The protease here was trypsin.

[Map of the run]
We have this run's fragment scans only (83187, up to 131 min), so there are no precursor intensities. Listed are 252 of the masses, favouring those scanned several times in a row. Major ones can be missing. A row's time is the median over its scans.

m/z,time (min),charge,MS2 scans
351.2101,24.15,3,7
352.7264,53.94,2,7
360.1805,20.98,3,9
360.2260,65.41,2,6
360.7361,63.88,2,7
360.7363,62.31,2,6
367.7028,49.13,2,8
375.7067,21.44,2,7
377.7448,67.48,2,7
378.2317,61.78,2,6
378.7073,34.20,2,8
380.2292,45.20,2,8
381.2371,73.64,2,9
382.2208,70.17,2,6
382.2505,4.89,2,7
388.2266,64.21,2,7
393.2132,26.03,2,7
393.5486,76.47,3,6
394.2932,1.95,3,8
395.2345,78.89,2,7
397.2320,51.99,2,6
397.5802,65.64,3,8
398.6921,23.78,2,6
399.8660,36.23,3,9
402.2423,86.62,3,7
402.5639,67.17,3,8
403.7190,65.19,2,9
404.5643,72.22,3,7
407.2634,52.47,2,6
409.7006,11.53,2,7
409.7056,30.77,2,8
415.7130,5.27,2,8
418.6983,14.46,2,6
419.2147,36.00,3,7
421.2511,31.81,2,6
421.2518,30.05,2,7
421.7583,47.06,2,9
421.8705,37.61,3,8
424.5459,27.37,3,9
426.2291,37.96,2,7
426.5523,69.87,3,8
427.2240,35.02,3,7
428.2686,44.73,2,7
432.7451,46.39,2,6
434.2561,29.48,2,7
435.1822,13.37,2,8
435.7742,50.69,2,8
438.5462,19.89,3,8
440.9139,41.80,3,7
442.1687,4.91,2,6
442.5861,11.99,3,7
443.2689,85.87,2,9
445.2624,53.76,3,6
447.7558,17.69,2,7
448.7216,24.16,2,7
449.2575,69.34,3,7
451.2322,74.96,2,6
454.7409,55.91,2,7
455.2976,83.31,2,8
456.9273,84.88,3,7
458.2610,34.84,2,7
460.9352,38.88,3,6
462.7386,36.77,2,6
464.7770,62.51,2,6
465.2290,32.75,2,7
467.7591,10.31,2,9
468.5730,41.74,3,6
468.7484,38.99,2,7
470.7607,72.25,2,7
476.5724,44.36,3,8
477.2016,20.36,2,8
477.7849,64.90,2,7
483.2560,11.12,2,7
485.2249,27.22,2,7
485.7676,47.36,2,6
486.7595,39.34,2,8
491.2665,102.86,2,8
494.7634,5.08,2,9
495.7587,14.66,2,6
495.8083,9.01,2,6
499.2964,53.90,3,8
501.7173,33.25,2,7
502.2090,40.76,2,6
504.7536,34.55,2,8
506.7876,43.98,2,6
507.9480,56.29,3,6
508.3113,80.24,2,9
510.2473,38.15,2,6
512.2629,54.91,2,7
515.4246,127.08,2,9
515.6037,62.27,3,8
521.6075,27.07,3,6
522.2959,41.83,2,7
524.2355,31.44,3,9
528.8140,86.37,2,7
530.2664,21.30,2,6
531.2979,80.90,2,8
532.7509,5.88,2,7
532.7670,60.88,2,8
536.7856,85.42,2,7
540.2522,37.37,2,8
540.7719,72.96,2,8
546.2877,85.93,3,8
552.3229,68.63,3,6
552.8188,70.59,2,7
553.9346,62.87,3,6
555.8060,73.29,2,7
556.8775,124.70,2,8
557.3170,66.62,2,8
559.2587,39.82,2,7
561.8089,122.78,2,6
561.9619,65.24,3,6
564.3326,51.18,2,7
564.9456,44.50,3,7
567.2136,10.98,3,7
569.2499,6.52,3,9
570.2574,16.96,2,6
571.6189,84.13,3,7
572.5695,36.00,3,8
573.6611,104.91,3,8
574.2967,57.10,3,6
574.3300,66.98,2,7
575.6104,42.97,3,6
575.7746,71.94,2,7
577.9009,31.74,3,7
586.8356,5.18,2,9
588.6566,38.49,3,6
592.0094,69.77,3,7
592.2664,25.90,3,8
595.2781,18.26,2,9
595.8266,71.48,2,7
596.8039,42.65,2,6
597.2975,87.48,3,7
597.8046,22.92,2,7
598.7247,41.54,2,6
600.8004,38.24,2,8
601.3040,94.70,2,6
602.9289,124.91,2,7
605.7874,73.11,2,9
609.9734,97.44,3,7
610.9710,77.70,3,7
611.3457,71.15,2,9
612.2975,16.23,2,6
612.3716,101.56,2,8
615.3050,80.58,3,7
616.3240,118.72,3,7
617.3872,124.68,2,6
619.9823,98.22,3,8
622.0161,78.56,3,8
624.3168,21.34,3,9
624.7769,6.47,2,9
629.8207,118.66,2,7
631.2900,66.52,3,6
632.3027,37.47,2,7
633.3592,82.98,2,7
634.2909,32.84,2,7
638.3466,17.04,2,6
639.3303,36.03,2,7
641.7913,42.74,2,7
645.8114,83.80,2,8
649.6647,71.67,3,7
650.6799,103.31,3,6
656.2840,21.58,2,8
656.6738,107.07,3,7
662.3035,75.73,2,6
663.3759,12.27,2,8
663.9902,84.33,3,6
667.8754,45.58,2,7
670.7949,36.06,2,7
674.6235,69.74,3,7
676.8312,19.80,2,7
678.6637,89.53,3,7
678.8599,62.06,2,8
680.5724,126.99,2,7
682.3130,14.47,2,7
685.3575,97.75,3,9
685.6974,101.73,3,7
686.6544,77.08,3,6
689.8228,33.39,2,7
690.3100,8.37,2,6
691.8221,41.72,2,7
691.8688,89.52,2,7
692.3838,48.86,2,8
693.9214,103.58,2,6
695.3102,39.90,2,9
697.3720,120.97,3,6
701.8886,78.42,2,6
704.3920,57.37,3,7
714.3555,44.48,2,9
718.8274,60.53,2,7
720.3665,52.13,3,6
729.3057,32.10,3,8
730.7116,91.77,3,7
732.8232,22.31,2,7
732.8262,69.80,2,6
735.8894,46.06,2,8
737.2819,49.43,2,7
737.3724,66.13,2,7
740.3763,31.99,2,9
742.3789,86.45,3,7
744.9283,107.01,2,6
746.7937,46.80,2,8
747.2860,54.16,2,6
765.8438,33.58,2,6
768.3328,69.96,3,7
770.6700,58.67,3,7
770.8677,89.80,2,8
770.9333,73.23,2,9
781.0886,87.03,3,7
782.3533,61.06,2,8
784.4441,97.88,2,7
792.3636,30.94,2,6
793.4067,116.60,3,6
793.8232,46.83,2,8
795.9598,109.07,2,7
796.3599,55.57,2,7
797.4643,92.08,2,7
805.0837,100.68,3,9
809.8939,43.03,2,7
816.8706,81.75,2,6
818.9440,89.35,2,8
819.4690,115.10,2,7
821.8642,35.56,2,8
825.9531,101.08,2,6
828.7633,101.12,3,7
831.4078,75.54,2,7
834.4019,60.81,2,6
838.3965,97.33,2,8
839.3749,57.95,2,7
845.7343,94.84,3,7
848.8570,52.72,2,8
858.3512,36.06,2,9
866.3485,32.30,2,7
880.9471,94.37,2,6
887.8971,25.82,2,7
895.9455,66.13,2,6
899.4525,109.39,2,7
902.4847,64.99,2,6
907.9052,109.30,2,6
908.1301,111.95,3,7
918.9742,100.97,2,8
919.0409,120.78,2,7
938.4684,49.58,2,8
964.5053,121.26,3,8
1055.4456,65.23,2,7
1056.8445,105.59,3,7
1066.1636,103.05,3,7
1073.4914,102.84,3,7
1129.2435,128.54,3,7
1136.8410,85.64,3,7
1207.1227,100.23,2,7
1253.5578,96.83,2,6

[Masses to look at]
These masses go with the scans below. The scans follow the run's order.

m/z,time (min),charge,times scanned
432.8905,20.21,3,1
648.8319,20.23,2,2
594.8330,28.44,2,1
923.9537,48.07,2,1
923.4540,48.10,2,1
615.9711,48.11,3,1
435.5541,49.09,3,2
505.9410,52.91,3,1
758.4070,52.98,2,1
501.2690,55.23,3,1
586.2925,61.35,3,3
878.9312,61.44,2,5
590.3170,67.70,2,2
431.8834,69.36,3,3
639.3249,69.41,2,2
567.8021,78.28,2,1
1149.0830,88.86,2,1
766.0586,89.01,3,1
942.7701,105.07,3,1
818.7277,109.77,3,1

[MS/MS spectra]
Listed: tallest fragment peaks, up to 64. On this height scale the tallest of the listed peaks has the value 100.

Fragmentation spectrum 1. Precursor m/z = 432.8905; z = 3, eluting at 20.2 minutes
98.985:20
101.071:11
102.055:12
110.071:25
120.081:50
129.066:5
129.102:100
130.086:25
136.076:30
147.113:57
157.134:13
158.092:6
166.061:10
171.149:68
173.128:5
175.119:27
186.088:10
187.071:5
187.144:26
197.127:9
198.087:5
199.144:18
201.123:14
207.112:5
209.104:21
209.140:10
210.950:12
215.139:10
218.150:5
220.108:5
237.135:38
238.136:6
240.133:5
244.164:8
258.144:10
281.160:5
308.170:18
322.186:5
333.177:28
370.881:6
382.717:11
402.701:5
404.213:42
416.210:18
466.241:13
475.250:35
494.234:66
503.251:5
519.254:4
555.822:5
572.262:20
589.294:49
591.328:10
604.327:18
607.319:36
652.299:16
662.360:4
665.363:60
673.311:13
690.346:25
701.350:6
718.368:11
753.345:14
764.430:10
Proposed peptide: VHAGEITNAAGEK
Est. probability: 0.99
Peak identities:
  101.071 int AG-CO
  102.055 imm(E)
  110.071 imm(H)
  129.066 int AG
  129.102 y1-H2O+
  130.086 y1-NH3+
  147.113 y1+
  158.092 int NA-CO
  186.088 int NA
  187.071 int GE
  187.144 int IT-CO
  197.127 int IT-H2O
  209.104 int HA
  209.140 a2+
  215.139 int IT
  237.135 b2+
  238.136 b2+ isotope
  258.144 y2-H2O+
  308.170 b3+
  333.177 y3+
  402.701 b8-H2O++
  404.213 y4+
  466.241 a5+
  475.250 y5+
  494.234 b5+
  572.262 y6-NH3+
  589.294 y6+
  607.319 b6+
  673.311 y7-NH3+
  690.346 y7+

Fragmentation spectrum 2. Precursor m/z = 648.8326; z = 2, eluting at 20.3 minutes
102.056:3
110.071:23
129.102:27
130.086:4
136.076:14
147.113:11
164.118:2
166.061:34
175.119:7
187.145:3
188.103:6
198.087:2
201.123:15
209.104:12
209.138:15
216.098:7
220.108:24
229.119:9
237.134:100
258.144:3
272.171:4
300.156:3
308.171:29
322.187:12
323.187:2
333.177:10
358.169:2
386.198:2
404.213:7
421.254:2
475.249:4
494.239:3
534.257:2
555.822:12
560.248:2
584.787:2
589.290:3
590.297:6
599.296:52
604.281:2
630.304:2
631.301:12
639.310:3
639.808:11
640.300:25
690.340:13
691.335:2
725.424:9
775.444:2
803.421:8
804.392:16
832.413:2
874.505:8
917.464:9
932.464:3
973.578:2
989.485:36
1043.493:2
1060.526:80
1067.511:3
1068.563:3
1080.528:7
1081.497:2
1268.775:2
The same neutral mass as scan 1, in a different charge state and at about the same time. Shared peaks include that scan's b3+, b5+, y1+, y3+, y4+, y5+, y6+ and y7+.
Proposed peptide: VHAGEITNAAGEK
Est. probability: 0.99
Peak identities:
  102.056 imm(E)
  110.071 imm(H)
  129.102 y1-H2O+
  130.086 y1-NH3+
  147.113 y1+
  188.103 int TN-CO
  198.087 int TN-H2O
  209.104 int HA
  209.138 a2+
  216.098 int TN
  237.134 b2+
  258.144 y2-H2O+
  300.156 int GEI
  308.171 b3+
  333.177 y3+
  358.169 int TNAA
  386.198 y4-H2O+
  404.213 y4+
  475.249 y5+
  494.239 b5+
  589.290 y6+
  590.297 y12-H2O++
  599.296 y12++
  690.340 y7+
  803.421 y8+
  804.392 b8-H2O+
  932.464 y9+
  989.485 y10+
  1043.493 y11-NH3+
  1060.526 y11+

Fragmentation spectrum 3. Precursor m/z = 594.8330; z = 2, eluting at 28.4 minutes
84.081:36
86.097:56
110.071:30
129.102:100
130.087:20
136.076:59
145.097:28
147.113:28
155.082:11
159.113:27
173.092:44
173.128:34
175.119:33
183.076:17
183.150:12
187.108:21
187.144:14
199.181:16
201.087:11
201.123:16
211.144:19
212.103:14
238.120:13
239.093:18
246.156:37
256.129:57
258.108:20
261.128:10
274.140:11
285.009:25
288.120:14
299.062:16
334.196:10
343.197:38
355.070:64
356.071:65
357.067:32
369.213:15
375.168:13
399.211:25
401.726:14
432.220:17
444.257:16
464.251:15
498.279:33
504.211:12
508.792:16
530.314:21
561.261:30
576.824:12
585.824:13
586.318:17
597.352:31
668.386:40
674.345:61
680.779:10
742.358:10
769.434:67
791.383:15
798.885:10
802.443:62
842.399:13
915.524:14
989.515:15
Proposed peptide: ATTIKLEGEAR
Est. probability: 0.99
Peak identities:
  84.081 imm(K-NH3)
  86.097 imm(L/I)
  145.097 a2+
  155.082 b2-H2O+
  173.092 b2+
  175.119 y1+
  246.156 y2+
  256.129 b3-H2O+
  274.140 b3+
  369.213 b4-H2O+
  401.726 y7++
  432.220 y4+
  508.792 y9++
  561.261 y5+
  585.824 p-H2O++
  586.318 p-NH3++
  674.345 y6+
  802.443 y7+
  915.524 y8+
Probable co-eluting peptide: EAGYTAVVSHR, 2+, precursor 595.30. Ions: b2+ 201.087, b3+ 258.108, y3+ 399.211, y4+ 498.279, y6+ 668.386, y7+ 769.434, y9+ 989.515

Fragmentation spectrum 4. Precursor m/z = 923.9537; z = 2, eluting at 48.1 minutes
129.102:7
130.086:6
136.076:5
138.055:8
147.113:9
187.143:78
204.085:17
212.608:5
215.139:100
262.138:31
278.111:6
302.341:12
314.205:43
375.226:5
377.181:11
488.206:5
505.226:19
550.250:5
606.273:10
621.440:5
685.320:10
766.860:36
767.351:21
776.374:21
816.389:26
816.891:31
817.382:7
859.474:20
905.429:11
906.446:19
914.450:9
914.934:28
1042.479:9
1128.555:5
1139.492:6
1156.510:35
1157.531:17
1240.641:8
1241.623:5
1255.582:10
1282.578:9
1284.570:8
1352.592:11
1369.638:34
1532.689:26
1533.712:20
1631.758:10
Proposed peptide: TIVYNVNHEGLTNEDK via the M+1 peak
Est. probability: 0.99
Peak identities:
  129.102 y1-H2O+
  130.086 y1-NH3+
  136.076 imm(Y)
  147.113 y1+
  187.143 a2+
  215.139 b2+
  262.138 y2+
  278.111 int YN
  314.205 b3+
  377.181 int VYN
  488.206 y4-NH3+
  505.226 y4+
  606.273 y5+
  685.320 y12++
  766.860 y13++
  776.374 y7+
  816.389 y14++
  816.891 y14++ isotope
  905.429 y8+
  914.450 p-H2O++
  914.934 p-NH3++
  1042.479 y9+
  1139.492 y10-NH3+
  1156.510 y10+
  1240.641 b11+
  1255.582 y11+
  1352.592 y12-NH3+
  1369.638 y12+
  1532.689 y13+
  1631.758 y14+

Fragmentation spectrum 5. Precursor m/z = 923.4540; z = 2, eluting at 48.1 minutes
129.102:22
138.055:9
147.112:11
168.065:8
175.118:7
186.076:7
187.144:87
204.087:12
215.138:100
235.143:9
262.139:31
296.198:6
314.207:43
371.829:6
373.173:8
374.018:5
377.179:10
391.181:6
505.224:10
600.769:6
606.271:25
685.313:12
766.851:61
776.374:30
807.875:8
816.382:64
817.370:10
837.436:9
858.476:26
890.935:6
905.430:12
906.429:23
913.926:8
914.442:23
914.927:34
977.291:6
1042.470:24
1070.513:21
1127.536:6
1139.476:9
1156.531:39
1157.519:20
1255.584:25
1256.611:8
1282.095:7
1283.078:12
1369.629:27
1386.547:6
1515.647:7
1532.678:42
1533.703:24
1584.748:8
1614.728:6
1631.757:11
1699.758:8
Proposed peptide: TIVYNVNHEGLTNEDK
Est. probability: 0.99
Peak identities:
  129.102 y1-H2O+
  147.112 y1+
  187.144 a2+
  215.138 b2+
  262.139 y2+
  296.198 b3-H2O+
  314.207 b3+
  373.173 y3-H2O+
  377.179 int VYN
  391.181 y3+
  505.224 y4+
  606.271 y5+
  685.313 y12++
  766.851 y13++
  776.374 y7+
  807.875 y14-NH3++
  816.382 y14++
  905.430 y8+
  914.442 p-H2O++
  914.927 p-NH3++
  1042.470 y9+
  1070.513 b9+
  1127.536 b10+
  1139.476 y10-NH3+
  1156.531 y10+
  1255.584 y11+
  1369.629 y12+
  1515.647 y13-NH3+
  1532.678 y13+
  1584.748 b14+
  1614.728 y14-NH3+
  1631.757 y14+

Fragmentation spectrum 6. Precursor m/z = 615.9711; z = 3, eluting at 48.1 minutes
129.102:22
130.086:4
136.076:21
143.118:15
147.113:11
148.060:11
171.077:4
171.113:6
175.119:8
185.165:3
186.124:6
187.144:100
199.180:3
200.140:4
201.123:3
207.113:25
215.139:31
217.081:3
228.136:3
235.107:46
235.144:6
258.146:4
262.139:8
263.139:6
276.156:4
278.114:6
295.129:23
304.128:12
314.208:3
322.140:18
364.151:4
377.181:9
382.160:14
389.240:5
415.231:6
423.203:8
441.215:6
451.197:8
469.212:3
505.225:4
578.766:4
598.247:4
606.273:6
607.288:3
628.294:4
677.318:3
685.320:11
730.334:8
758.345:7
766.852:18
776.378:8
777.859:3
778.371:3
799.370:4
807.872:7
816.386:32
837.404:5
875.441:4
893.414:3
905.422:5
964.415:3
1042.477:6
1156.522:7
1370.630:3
The same neutral mass as scan 5, in a different charge state and at about the same time. Shared peaks include that scan's y5+, y7+, y8+, y9+, y10+, y12++, y13++ and y14++.
Proposed peptide: TIVYNVNHEGLTNEDK
Est. probability: 0.99
Peak identities:
  129.102 y1-H2O+
  130.086 y1-NH3+
  136.076 imm(Y)
  143.118 int GL-CO
  147.113 y1+
  171.113 int GL
  187.144 a2+
  215.139 b2+
  235.144 int VY-CO
  262.139 y2+
  263.139 int VY
  278.114 int YN
  295.129 y5-NH3++
  314.208 b3+
  377.181 int VYN
  505.225 y4+
  578.766 y10++
  606.273 y5+
  628.294 y11++
  685.320 y12++
  758.345 y13-NH3++
  766.852 y13++
  776.378 y7+
  807.872 y14-NH3++
  816.386 y14++
  905.422 y8+
  1042.477 y9+
  1156.522 y10+

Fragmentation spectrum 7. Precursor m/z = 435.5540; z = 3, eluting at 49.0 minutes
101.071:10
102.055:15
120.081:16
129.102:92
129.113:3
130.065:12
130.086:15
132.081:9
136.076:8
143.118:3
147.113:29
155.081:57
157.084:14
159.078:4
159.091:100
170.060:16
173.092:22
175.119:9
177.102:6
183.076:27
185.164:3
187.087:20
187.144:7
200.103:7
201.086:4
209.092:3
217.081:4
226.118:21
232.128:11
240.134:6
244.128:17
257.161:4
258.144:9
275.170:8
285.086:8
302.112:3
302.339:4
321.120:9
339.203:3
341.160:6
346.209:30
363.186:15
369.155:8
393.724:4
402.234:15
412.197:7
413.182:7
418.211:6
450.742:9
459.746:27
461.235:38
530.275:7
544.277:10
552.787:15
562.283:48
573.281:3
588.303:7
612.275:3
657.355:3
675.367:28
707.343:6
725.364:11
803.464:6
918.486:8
Proposed peptide: EAWDKLTDAQK
Est. probability: 0.99
Peak identities:
  101.071 imm(Q)
  102.055 a1+
  129.102 y1-H2O+
  130.086 y1-NH3+
  147.113 y1+
  159.091 imm(W)
  173.092 a2+
  183.076 b2-H2O+
  200.103 int AQ
  201.086 b2+
  217.081 int TD
  244.128 int DK
  257.161 y2-H2O+
  258.144 y2-NH3+
  275.170 y2+
  302.112 int WD
  346.209 y3+
  363.186 b6-H2O++
  369.155 b3-H2O+
  393.724 y7-NH3++
  402.234 y7++
  450.742 y8-H2O++
  459.746 y8++
  461.235 y4+
  544.277 y5-H2O+
  552.787 y9++
  562.283 y5+
  588.303 y10++
  612.275 b5-H2O+
  657.355 y6-H2O+
  675.367 y6+
  725.364 b6-H2O+
  803.464 y7+
  918.486 y8+

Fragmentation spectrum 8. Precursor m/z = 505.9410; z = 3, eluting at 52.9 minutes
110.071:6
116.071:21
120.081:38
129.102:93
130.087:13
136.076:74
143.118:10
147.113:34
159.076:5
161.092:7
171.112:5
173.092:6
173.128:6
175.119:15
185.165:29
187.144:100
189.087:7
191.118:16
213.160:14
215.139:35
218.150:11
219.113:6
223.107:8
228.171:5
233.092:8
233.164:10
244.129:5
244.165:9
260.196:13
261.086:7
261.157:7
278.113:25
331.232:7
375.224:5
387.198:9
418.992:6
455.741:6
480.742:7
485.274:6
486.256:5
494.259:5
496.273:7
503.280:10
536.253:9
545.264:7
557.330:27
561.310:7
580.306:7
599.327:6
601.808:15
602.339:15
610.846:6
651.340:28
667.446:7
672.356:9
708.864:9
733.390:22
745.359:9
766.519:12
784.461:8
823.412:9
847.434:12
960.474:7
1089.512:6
Proposed peptide: not identified

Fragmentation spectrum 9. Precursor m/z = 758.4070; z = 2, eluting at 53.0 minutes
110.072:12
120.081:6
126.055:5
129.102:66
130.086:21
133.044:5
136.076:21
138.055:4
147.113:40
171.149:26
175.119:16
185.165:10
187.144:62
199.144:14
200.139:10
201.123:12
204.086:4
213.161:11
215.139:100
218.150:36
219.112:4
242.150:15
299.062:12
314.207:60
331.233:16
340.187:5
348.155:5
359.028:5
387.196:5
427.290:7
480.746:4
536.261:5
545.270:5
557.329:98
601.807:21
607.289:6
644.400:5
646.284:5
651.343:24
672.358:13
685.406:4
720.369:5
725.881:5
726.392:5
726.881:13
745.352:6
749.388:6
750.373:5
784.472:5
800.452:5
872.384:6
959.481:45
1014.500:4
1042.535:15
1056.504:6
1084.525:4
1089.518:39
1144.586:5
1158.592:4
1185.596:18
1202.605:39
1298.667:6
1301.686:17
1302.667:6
Proposed peptide: no confident match

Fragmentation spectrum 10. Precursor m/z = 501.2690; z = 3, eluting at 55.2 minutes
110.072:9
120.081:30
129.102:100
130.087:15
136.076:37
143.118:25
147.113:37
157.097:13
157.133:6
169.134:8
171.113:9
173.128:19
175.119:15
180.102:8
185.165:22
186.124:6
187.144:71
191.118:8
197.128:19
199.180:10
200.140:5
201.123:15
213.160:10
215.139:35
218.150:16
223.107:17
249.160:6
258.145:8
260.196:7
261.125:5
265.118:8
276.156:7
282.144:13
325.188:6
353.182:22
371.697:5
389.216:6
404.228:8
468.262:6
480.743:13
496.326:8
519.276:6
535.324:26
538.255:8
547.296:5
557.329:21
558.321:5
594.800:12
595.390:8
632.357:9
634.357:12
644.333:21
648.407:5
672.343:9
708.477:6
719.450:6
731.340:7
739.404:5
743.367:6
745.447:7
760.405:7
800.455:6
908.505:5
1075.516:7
Proposed peptide: TLVLDC[Carbamidomethyl]KDPEIAK
Est. probability: 0.99
Peak identities:
  129.102 y1-H2O+
  130.087 y1-NH3+
  147.113 y1+
  187.144 a2+
  197.128 b2-H2O+
  200.140 y2-H2O+
  201.123 y2-NH3+
  215.139 b2+
  218.150 y2+
  480.743 y8++
  538.255 y9++
  557.329 y5+
  594.800 y10++
  644.333 y11++
  800.455 y7+
  1075.516 y9+

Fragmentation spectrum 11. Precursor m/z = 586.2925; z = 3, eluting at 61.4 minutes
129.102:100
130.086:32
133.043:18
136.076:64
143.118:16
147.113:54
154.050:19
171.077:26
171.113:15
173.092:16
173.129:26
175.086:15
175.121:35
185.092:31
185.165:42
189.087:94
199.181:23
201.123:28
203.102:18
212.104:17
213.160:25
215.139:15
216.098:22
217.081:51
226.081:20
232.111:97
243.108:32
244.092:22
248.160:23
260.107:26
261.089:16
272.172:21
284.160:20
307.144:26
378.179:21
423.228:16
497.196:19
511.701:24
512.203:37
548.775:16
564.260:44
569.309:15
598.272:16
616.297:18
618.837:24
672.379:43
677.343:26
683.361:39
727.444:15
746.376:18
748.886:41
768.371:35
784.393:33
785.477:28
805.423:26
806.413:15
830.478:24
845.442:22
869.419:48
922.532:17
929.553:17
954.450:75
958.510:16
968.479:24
Proposed peptide: C[Carbamidomethyl]VMEVSQHLGNNIVR via the M+1 peak
Est. probability: 0.85
Other possibilities: another sequence or form (0.15)
Peak identities:
  133.043 a1+
  175.121 y1+
  232.111 a2+
  260.107 b2+
  569.309 y10++
  618.837 y11++
  672.379 y6+
  683.361 y12++
  748.886 y13++
  785.477 y7+
  922.532 y8+

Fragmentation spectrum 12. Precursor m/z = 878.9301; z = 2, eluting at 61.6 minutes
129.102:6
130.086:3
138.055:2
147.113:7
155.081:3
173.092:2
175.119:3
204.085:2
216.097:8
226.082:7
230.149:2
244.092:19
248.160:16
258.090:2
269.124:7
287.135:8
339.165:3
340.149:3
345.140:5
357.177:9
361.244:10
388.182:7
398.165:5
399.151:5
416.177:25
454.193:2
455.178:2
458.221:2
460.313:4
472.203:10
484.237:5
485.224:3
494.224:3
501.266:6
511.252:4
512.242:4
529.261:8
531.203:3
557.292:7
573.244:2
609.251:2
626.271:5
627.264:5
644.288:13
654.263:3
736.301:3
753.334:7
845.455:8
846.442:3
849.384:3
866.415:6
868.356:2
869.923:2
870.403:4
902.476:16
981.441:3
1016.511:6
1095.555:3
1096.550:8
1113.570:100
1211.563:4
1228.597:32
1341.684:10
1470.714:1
Proposed peptide: ATNELDPNGPC[Carbamidomethyl]QVITK
Est. probability: 0.99
Peak identities:
  129.102 y1-H2O+
  130.086 y1-NH3+
  147.113 y1+
  155.081 b2-H2O+
  173.092 b2+
  216.097 int TN
  226.082 int NE-H2O
  230.149 y2-H2O+
  244.092 int NE
  248.160 y2+
  258.090 int PC[Carbamidomethyl]
  269.124 b3-H2O+
  287.135 b3+
  339.165 int NEL-H2O
  345.140 int TNE
  357.177 int NEL
  361.244 y3+
  388.182 a4+
  398.165 b4-H2O+
  399.151 b4-NH3+
  416.177 b4+
  458.221 int TNEL
  460.313 y4+
  472.203 int NELD
  501.266 a5+
  511.252 b5-H2O+
  529.261 b5+
  557.292 y10++
  626.271 b6-H2O+
  627.264 b6-NH3+
  644.288 b6+
  654.263 int PNGPC[Carbamidomethyl]Q
  845.455 y7+
  869.923 p-H2O++
  902.476 y8+
  1016.511 y9+
  1095.555 y10-H2O+
  1096.550 y10-NH3+
  1113.570 y10+
  1211.563 y11-NH3+
  1228.597 y11+
  1341.684 y12+
  1470.714 y13+

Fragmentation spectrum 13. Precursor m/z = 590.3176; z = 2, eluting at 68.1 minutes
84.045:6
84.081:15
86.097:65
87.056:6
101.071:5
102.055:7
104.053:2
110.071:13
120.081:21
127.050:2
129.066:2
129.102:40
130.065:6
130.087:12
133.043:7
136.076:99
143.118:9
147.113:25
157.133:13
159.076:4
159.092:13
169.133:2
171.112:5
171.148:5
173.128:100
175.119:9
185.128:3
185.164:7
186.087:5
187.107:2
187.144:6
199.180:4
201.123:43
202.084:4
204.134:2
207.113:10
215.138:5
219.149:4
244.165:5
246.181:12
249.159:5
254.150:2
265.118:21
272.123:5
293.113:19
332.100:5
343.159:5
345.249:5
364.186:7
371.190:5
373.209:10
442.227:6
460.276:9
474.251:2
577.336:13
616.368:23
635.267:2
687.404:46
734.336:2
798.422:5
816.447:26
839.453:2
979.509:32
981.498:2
Proposed peptide: SLYEAGVDVVK
Est. probability: 0.99
Peak identities:
  84.045 imm(E-H2O)
  84.081 imm(K-NH3)
  86.097 imm(L/I)
  101.071 int AG-CO
  102.055 imm(E)
  129.066 int AG
  129.102 y1-H2O+
  130.087 y1-NH3+
  136.076 imm(Y)
  147.113 y1+
  173.128 a2+
  201.123 b2+
  246.181 y2+
  265.118 int YE-CO
  272.123 int GVD
  293.113 int YE
  343.159 int AGVD
  345.249 y3+
  364.186 b3+
  371.190 int GVDV
  460.276 y4+
  616.368 y6+
  687.404 y7+
  816.447 y8+
  979.509 y9+

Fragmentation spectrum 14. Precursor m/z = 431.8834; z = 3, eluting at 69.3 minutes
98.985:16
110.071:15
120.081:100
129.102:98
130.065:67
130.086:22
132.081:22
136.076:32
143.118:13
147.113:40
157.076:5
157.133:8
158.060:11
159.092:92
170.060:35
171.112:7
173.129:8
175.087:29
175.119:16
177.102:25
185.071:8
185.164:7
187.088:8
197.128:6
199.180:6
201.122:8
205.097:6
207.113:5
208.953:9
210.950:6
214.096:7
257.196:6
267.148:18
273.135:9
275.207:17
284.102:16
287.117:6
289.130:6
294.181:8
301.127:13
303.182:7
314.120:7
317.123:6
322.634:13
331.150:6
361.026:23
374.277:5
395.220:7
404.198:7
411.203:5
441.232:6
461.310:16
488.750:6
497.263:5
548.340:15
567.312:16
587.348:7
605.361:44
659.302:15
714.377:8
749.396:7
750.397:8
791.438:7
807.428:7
Proposed peptide: WNW[Oxidation]WGSSVKK
Est. probability: 0.50
Other possibilities: WNWW[Oxidation]GSSVKK (0.25); another sequence or form (0.25)
Localization is not certain.
Peak identities (best match):
  129.102 y1-H2O+
  130.086 y1-NH3+
  147.113 y1+
  159.092 imm(W)
  257.196 y2-H2O+
  273.135 a2+
  275.207 y2+
  284.102 b2-NH3+
  294.181 y6-H2O++
  301.127 b2+
  303.182 y6++
  374.277 y3+
  461.310 y4+
  488.750 y8-NH3++
  497.263 y8++
  548.340 y5+
  587.348 y6-H2O+
  605.361 y6+
  791.438 y7+

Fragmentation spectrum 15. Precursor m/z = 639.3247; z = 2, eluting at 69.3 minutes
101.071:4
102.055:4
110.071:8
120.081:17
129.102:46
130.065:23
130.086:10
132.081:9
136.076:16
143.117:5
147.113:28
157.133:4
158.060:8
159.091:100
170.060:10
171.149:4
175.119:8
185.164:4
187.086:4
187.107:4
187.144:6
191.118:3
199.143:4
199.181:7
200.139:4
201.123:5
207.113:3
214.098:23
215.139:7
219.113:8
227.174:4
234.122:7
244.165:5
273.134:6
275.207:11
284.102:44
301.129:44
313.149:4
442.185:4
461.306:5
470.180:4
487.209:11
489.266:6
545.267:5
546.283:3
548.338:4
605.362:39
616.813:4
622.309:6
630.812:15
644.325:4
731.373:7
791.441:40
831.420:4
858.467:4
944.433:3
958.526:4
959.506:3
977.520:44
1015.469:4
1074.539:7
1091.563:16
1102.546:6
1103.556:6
Proposed peptide: WNWWGSSVKK
Est. probability: 0.99
Peak identities:
  129.102 y1-H2O+
  130.086 y1-NH3+
  147.113 y1+
  159.091 imm(W)
  187.107 int SV
  273.134 a2+
  275.207 y2+
  284.102 b2-NH3+
  301.129 b2+
  461.306 y4+
  470.180 b3-NH3+
  487.209 b3+
  489.266 y8++
  546.283 y9++
  548.338 y5+
  605.362 y6+
  630.812 p-NH3++
  791.441 y7+
  959.506 y8-H2O+
  977.520 y8+
  1074.539 y9-NH3+
  1091.563 y9+

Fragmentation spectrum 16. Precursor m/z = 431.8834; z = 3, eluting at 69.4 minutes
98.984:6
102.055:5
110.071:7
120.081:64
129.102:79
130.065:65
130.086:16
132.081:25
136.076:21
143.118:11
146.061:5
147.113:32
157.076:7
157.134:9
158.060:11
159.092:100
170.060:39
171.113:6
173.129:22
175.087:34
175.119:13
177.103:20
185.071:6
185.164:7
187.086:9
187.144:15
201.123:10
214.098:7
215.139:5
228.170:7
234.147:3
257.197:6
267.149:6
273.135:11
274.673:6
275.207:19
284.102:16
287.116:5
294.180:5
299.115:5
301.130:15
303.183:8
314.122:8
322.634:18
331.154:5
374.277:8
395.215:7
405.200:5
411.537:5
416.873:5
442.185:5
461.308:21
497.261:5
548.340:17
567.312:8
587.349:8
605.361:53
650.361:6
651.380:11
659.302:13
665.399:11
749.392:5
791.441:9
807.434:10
Proposed peptide: WNW[Oxidation]WGSSVKK
Est. probability: 0.40
Other possibilities: WNWW[Oxidation]GSSVKK (0.35); another sequence or form (0.25)
Localization is not certain.
Peak identities (best match):
  129.102 y1-H2O+
  130.086 y1-NH3+
  147.113 y1+
  159.092 imm(W)
  257.197 y2-H2O+
  273.135 a2+
  274.673 y5++
  275.207 y2+
  284.102 b2-NH3+
  294.180 y6-H2O++
  301.130 b2+
  303.183 y6++
  374.277 y3+
  461.308 y4+
  497.261 y8++
  548.340 y5+
  587.349 y6-H2O+
  605.361 y6+
  791.441 y7+

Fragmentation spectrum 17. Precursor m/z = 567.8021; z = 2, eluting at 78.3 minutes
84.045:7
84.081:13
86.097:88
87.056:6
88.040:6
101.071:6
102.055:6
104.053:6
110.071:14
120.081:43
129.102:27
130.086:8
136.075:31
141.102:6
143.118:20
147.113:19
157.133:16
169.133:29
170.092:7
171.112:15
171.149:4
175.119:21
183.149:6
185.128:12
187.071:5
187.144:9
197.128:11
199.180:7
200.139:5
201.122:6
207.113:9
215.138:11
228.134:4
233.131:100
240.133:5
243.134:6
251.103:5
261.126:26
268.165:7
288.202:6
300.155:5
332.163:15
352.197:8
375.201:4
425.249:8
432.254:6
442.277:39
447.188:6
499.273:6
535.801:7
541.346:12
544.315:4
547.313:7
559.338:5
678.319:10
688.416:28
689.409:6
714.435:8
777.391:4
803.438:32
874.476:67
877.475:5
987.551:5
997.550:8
Proposed peptide: M[Oxidation]IADFVPVAR
Est. probability: 0.99
Peak identities:
  86.097 imm(L/I)
  88.040 imm(D)
  104.053 imm(M)
  120.081 imm(F)
  143.118 int VA-CO
  157.133 int IA-CO
  171.112 int VA
  175.119 y1+
  185.128 int IA
  187.071 int AD
  197.128 b2-CH4SO+
  233.131 a2+
  261.126 b2+
  268.165 b3-CH4SO+
  300.155 int IAD
  332.163 b3+
  425.249 y4-NH3+
  442.277 y4+
  447.188 b4+
  535.801 p-CH4SO++
  541.346 y5+
  688.416 y6+
  803.438 y7+
  874.476 y8+
  987.551 y9+

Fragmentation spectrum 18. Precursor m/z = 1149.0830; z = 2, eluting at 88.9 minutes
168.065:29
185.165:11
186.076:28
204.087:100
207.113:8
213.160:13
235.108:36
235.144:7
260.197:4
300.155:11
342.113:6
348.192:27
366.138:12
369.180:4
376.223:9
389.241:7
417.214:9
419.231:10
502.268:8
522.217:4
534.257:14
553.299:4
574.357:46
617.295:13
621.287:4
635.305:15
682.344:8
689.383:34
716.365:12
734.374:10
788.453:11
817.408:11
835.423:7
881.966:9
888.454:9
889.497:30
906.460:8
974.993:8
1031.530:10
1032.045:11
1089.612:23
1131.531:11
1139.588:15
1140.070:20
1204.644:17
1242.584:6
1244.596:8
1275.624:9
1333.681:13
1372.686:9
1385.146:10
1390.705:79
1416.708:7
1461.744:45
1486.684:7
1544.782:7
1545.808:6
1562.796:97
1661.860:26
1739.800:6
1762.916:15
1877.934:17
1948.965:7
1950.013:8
Proposed peptide: YALADTVTAGEDSITVDGKEIK via the M+1 peak
Est. probability: 0.99
Peak identities:
  207.113 a2+
  235.108 b2+
  260.197 y2+
  300.155 int LAD
  348.192 b3+
  389.241 y3+
  419.231 b4+
  534.257 b5+
  574.357 y5+
  617.295 b6-H2O+
  635.305 b6+
  689.383 y6+
  716.365 b7-H2O+
  734.374 b7+
  788.453 y7+
  817.408 b8-H2O+
  835.423 b8+
  881.966 y17++
  888.454 b9-H2O+
  889.497 y8+
  906.460 b9+
  974.993 y19++
  1031.530 y20++
  1089.612 y10+
  1139.588 p-H2O++
  1140.070 p-NH3++
  1204.644 y11+
  1333.681 y12+
  1372.686 y13-H2O+
  1390.705 y13+
  1461.744 y14+
  1544.782 y15-H2O+
  1562.796 y15+
  1661.860 y16+
  1762.916 y17+
  1877.934 y18+
  1948.965 y19+

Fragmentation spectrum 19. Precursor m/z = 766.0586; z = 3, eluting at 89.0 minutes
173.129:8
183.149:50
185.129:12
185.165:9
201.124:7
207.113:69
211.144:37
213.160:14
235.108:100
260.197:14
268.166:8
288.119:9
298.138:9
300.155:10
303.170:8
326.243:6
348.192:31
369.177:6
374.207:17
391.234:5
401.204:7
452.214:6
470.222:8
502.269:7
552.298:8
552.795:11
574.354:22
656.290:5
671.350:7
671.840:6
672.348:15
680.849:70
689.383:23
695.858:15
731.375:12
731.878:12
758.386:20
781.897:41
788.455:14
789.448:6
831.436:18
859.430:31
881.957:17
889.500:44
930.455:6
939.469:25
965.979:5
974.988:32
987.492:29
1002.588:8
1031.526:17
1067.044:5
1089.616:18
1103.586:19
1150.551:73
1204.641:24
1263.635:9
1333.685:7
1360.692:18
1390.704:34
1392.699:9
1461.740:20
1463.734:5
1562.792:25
Proposed peptide: YALADTVTAGEDSITVDGKEIK
Est. probability: 0.99
Peak identities:
  173.129 int TV-CO
  185.129 int AL
  201.124 int TV
  207.113 a2+
  235.108 b2+
  260.197 y2+
  288.119 int ADT
  300.155 int LAD
  348.192 b3+
  401.204 int LADT
  574.354 y5+
  689.383 y6+
  695.858 y13++
  731.375 y14++
  731.878 y14++ isotope
  781.897 y15++
  788.455 y7+
  831.436 y16++
  881.957 y17++
  889.500 y8+
  939.469 y18++
  965.979 y19-H2O++
  974.988 y19++
  1002.588 y9+
  1031.526 y20++
  1067.044 y21++
  1089.616 y10+
  1204.641 y11+
  1333.685 y12+
  1390.704 y13+
  1461.740 y14+
  1562.792 y15+

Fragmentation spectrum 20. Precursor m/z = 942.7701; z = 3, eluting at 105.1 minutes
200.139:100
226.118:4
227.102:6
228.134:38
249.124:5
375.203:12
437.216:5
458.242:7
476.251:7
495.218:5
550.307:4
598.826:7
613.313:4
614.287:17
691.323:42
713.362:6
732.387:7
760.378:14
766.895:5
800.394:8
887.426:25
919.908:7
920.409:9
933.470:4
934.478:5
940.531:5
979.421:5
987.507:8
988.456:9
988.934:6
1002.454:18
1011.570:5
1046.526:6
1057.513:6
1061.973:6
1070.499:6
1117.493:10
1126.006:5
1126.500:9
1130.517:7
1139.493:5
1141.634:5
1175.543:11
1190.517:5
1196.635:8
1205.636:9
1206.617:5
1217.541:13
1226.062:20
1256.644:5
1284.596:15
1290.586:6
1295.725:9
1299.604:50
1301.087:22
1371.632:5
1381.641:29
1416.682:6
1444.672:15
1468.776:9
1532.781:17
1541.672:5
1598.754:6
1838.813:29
Proposed peptide: NIFTVQFHPEAC[Carbamidomethyl]PGPQDSSYLFDR via the M+1 peak
Est. probability: 0.99
Peak identities:
  200.139 a2+
  226.118 int PQ
  227.102 int PE
  228.134 b2+
  249.124 int FT
  375.203 b3+
  437.216 y3+
  458.242 b4-H2O+
  476.251 b4+
  495.218 int PGPQD
  550.307 y4+
  614.287 y10++
  691.323 y12++
  713.362 y5+
  800.394 y6+
  887.426 y7+
  919.908 y16++
  920.409 y16++ isotope
  979.421 y17-H2O++
  987.507 b8+
  1002.454 y8+
  1061.973 y18++
  1117.493 y19-NH3++
  1126.006 y19++
  1126.500 y19++ isotope
  1130.517 y9+
  1175.543 y20++
  1217.541 y21-NH3++
  1226.062 y21++
  1284.596 y11+
  1290.586 y22-H2O++
  1299.604 y22++
  1381.641 y12+
  1416.682 a12+
  1444.672 b12+
  1541.672 y13+
  1598.754 b14+
  1838.813 y16+

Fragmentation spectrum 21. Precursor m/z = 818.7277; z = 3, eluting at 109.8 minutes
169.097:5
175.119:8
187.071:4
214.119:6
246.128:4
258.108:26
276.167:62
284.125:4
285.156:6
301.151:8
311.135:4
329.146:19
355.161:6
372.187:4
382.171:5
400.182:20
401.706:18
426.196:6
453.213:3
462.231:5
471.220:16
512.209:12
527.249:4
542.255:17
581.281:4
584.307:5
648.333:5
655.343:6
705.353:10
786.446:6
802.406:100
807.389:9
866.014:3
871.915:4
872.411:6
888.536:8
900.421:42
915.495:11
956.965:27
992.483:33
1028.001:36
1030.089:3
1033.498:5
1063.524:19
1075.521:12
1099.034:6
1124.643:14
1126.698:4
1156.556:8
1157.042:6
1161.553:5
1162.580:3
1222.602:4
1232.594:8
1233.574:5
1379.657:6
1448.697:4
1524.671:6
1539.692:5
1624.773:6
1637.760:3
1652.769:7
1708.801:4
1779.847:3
Proposed peptide: AADAAAAIGEGLQAFC[Carbamidomethyl]IPGSVADTR + a sodium ion in place of a proton (+21.982 Da) (site open)
Est. probability: 0.90
Peak identities:
  175.119 y1+
  187.071 int AD
  214.119 int AAA
  258.108 b3+
  276.167 y2+
  285.156 int AAAA
  301.151 a4+
  311.135 b4-H2O+
  329.146 b4+
  372.187 a5+
  382.171 b5-H2O+
  400.182 b5+
  401.706 y8++
  453.213 b6-H2O+
  462.231 y4+
  471.220 b6+
  527.249 int PGSVAD
  542.255 b7+
  648.333 y6+
  655.343 b8+
  705.353 y7+
  802.406 y8+
  871.915 y16++
  872.411 y16++ isotope
  900.421 y17++
  915.495 y9+
  956.965 y18++
  992.483 y19++
  1028.001 y20++
  1033.498 b12+
  1063.524 y21++
  1075.521 y10+
  1099.034 y22++
  1156.556 y23++
  1161.553 b13+
  1232.594 b14+
  1379.657 b15+
  1539.692 b16+
  1624.773 a17+
  1652.769 b17+

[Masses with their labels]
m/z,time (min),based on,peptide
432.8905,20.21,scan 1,VHAGEITNAAGEK
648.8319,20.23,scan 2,VHAGEITNAAGEK
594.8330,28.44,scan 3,ATTIKLEGEAR
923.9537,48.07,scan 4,TIVYNVNHEGLTNEDK via the M+1 peak
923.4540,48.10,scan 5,TIVYNVNHEGLTNEDK
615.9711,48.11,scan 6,TIVYNVNHEGLTNEDK
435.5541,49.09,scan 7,EAWDKLTDAQK
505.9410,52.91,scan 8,no label
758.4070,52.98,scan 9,no label
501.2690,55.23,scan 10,TLVLDC[Carbamidomethyl]KDPEIAK
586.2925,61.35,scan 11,C[Carbamidomethyl]VMEVSQHLGNNIVR via the M+1 peak
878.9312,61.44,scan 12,ATNELDPNGPC[Carbamidomethyl]QVITK
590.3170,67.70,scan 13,SLYEAGVDVVK
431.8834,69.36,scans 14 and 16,WNW[Oxidation]WGSSVKK (uncertain)
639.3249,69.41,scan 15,WNWWGSSVKK
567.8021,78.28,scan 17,M[Oxidation]IADFVPVAR
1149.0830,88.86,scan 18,YALADTVTAGEDSITVDGKEIK via the M+1 peak
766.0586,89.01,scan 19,YALADTVTAGEDSITVDGKEIK
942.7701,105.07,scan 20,NIFTVQFHPEAC[Carbamidomethyl]PGPQDSSYLFDR via the M+1 peak
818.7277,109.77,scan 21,AADAAAAIGEGLQAFC[Carbamidomethyl]IPGSVADTR with a sodium ion in place of a proton (+21.982 Da) (unlocalised)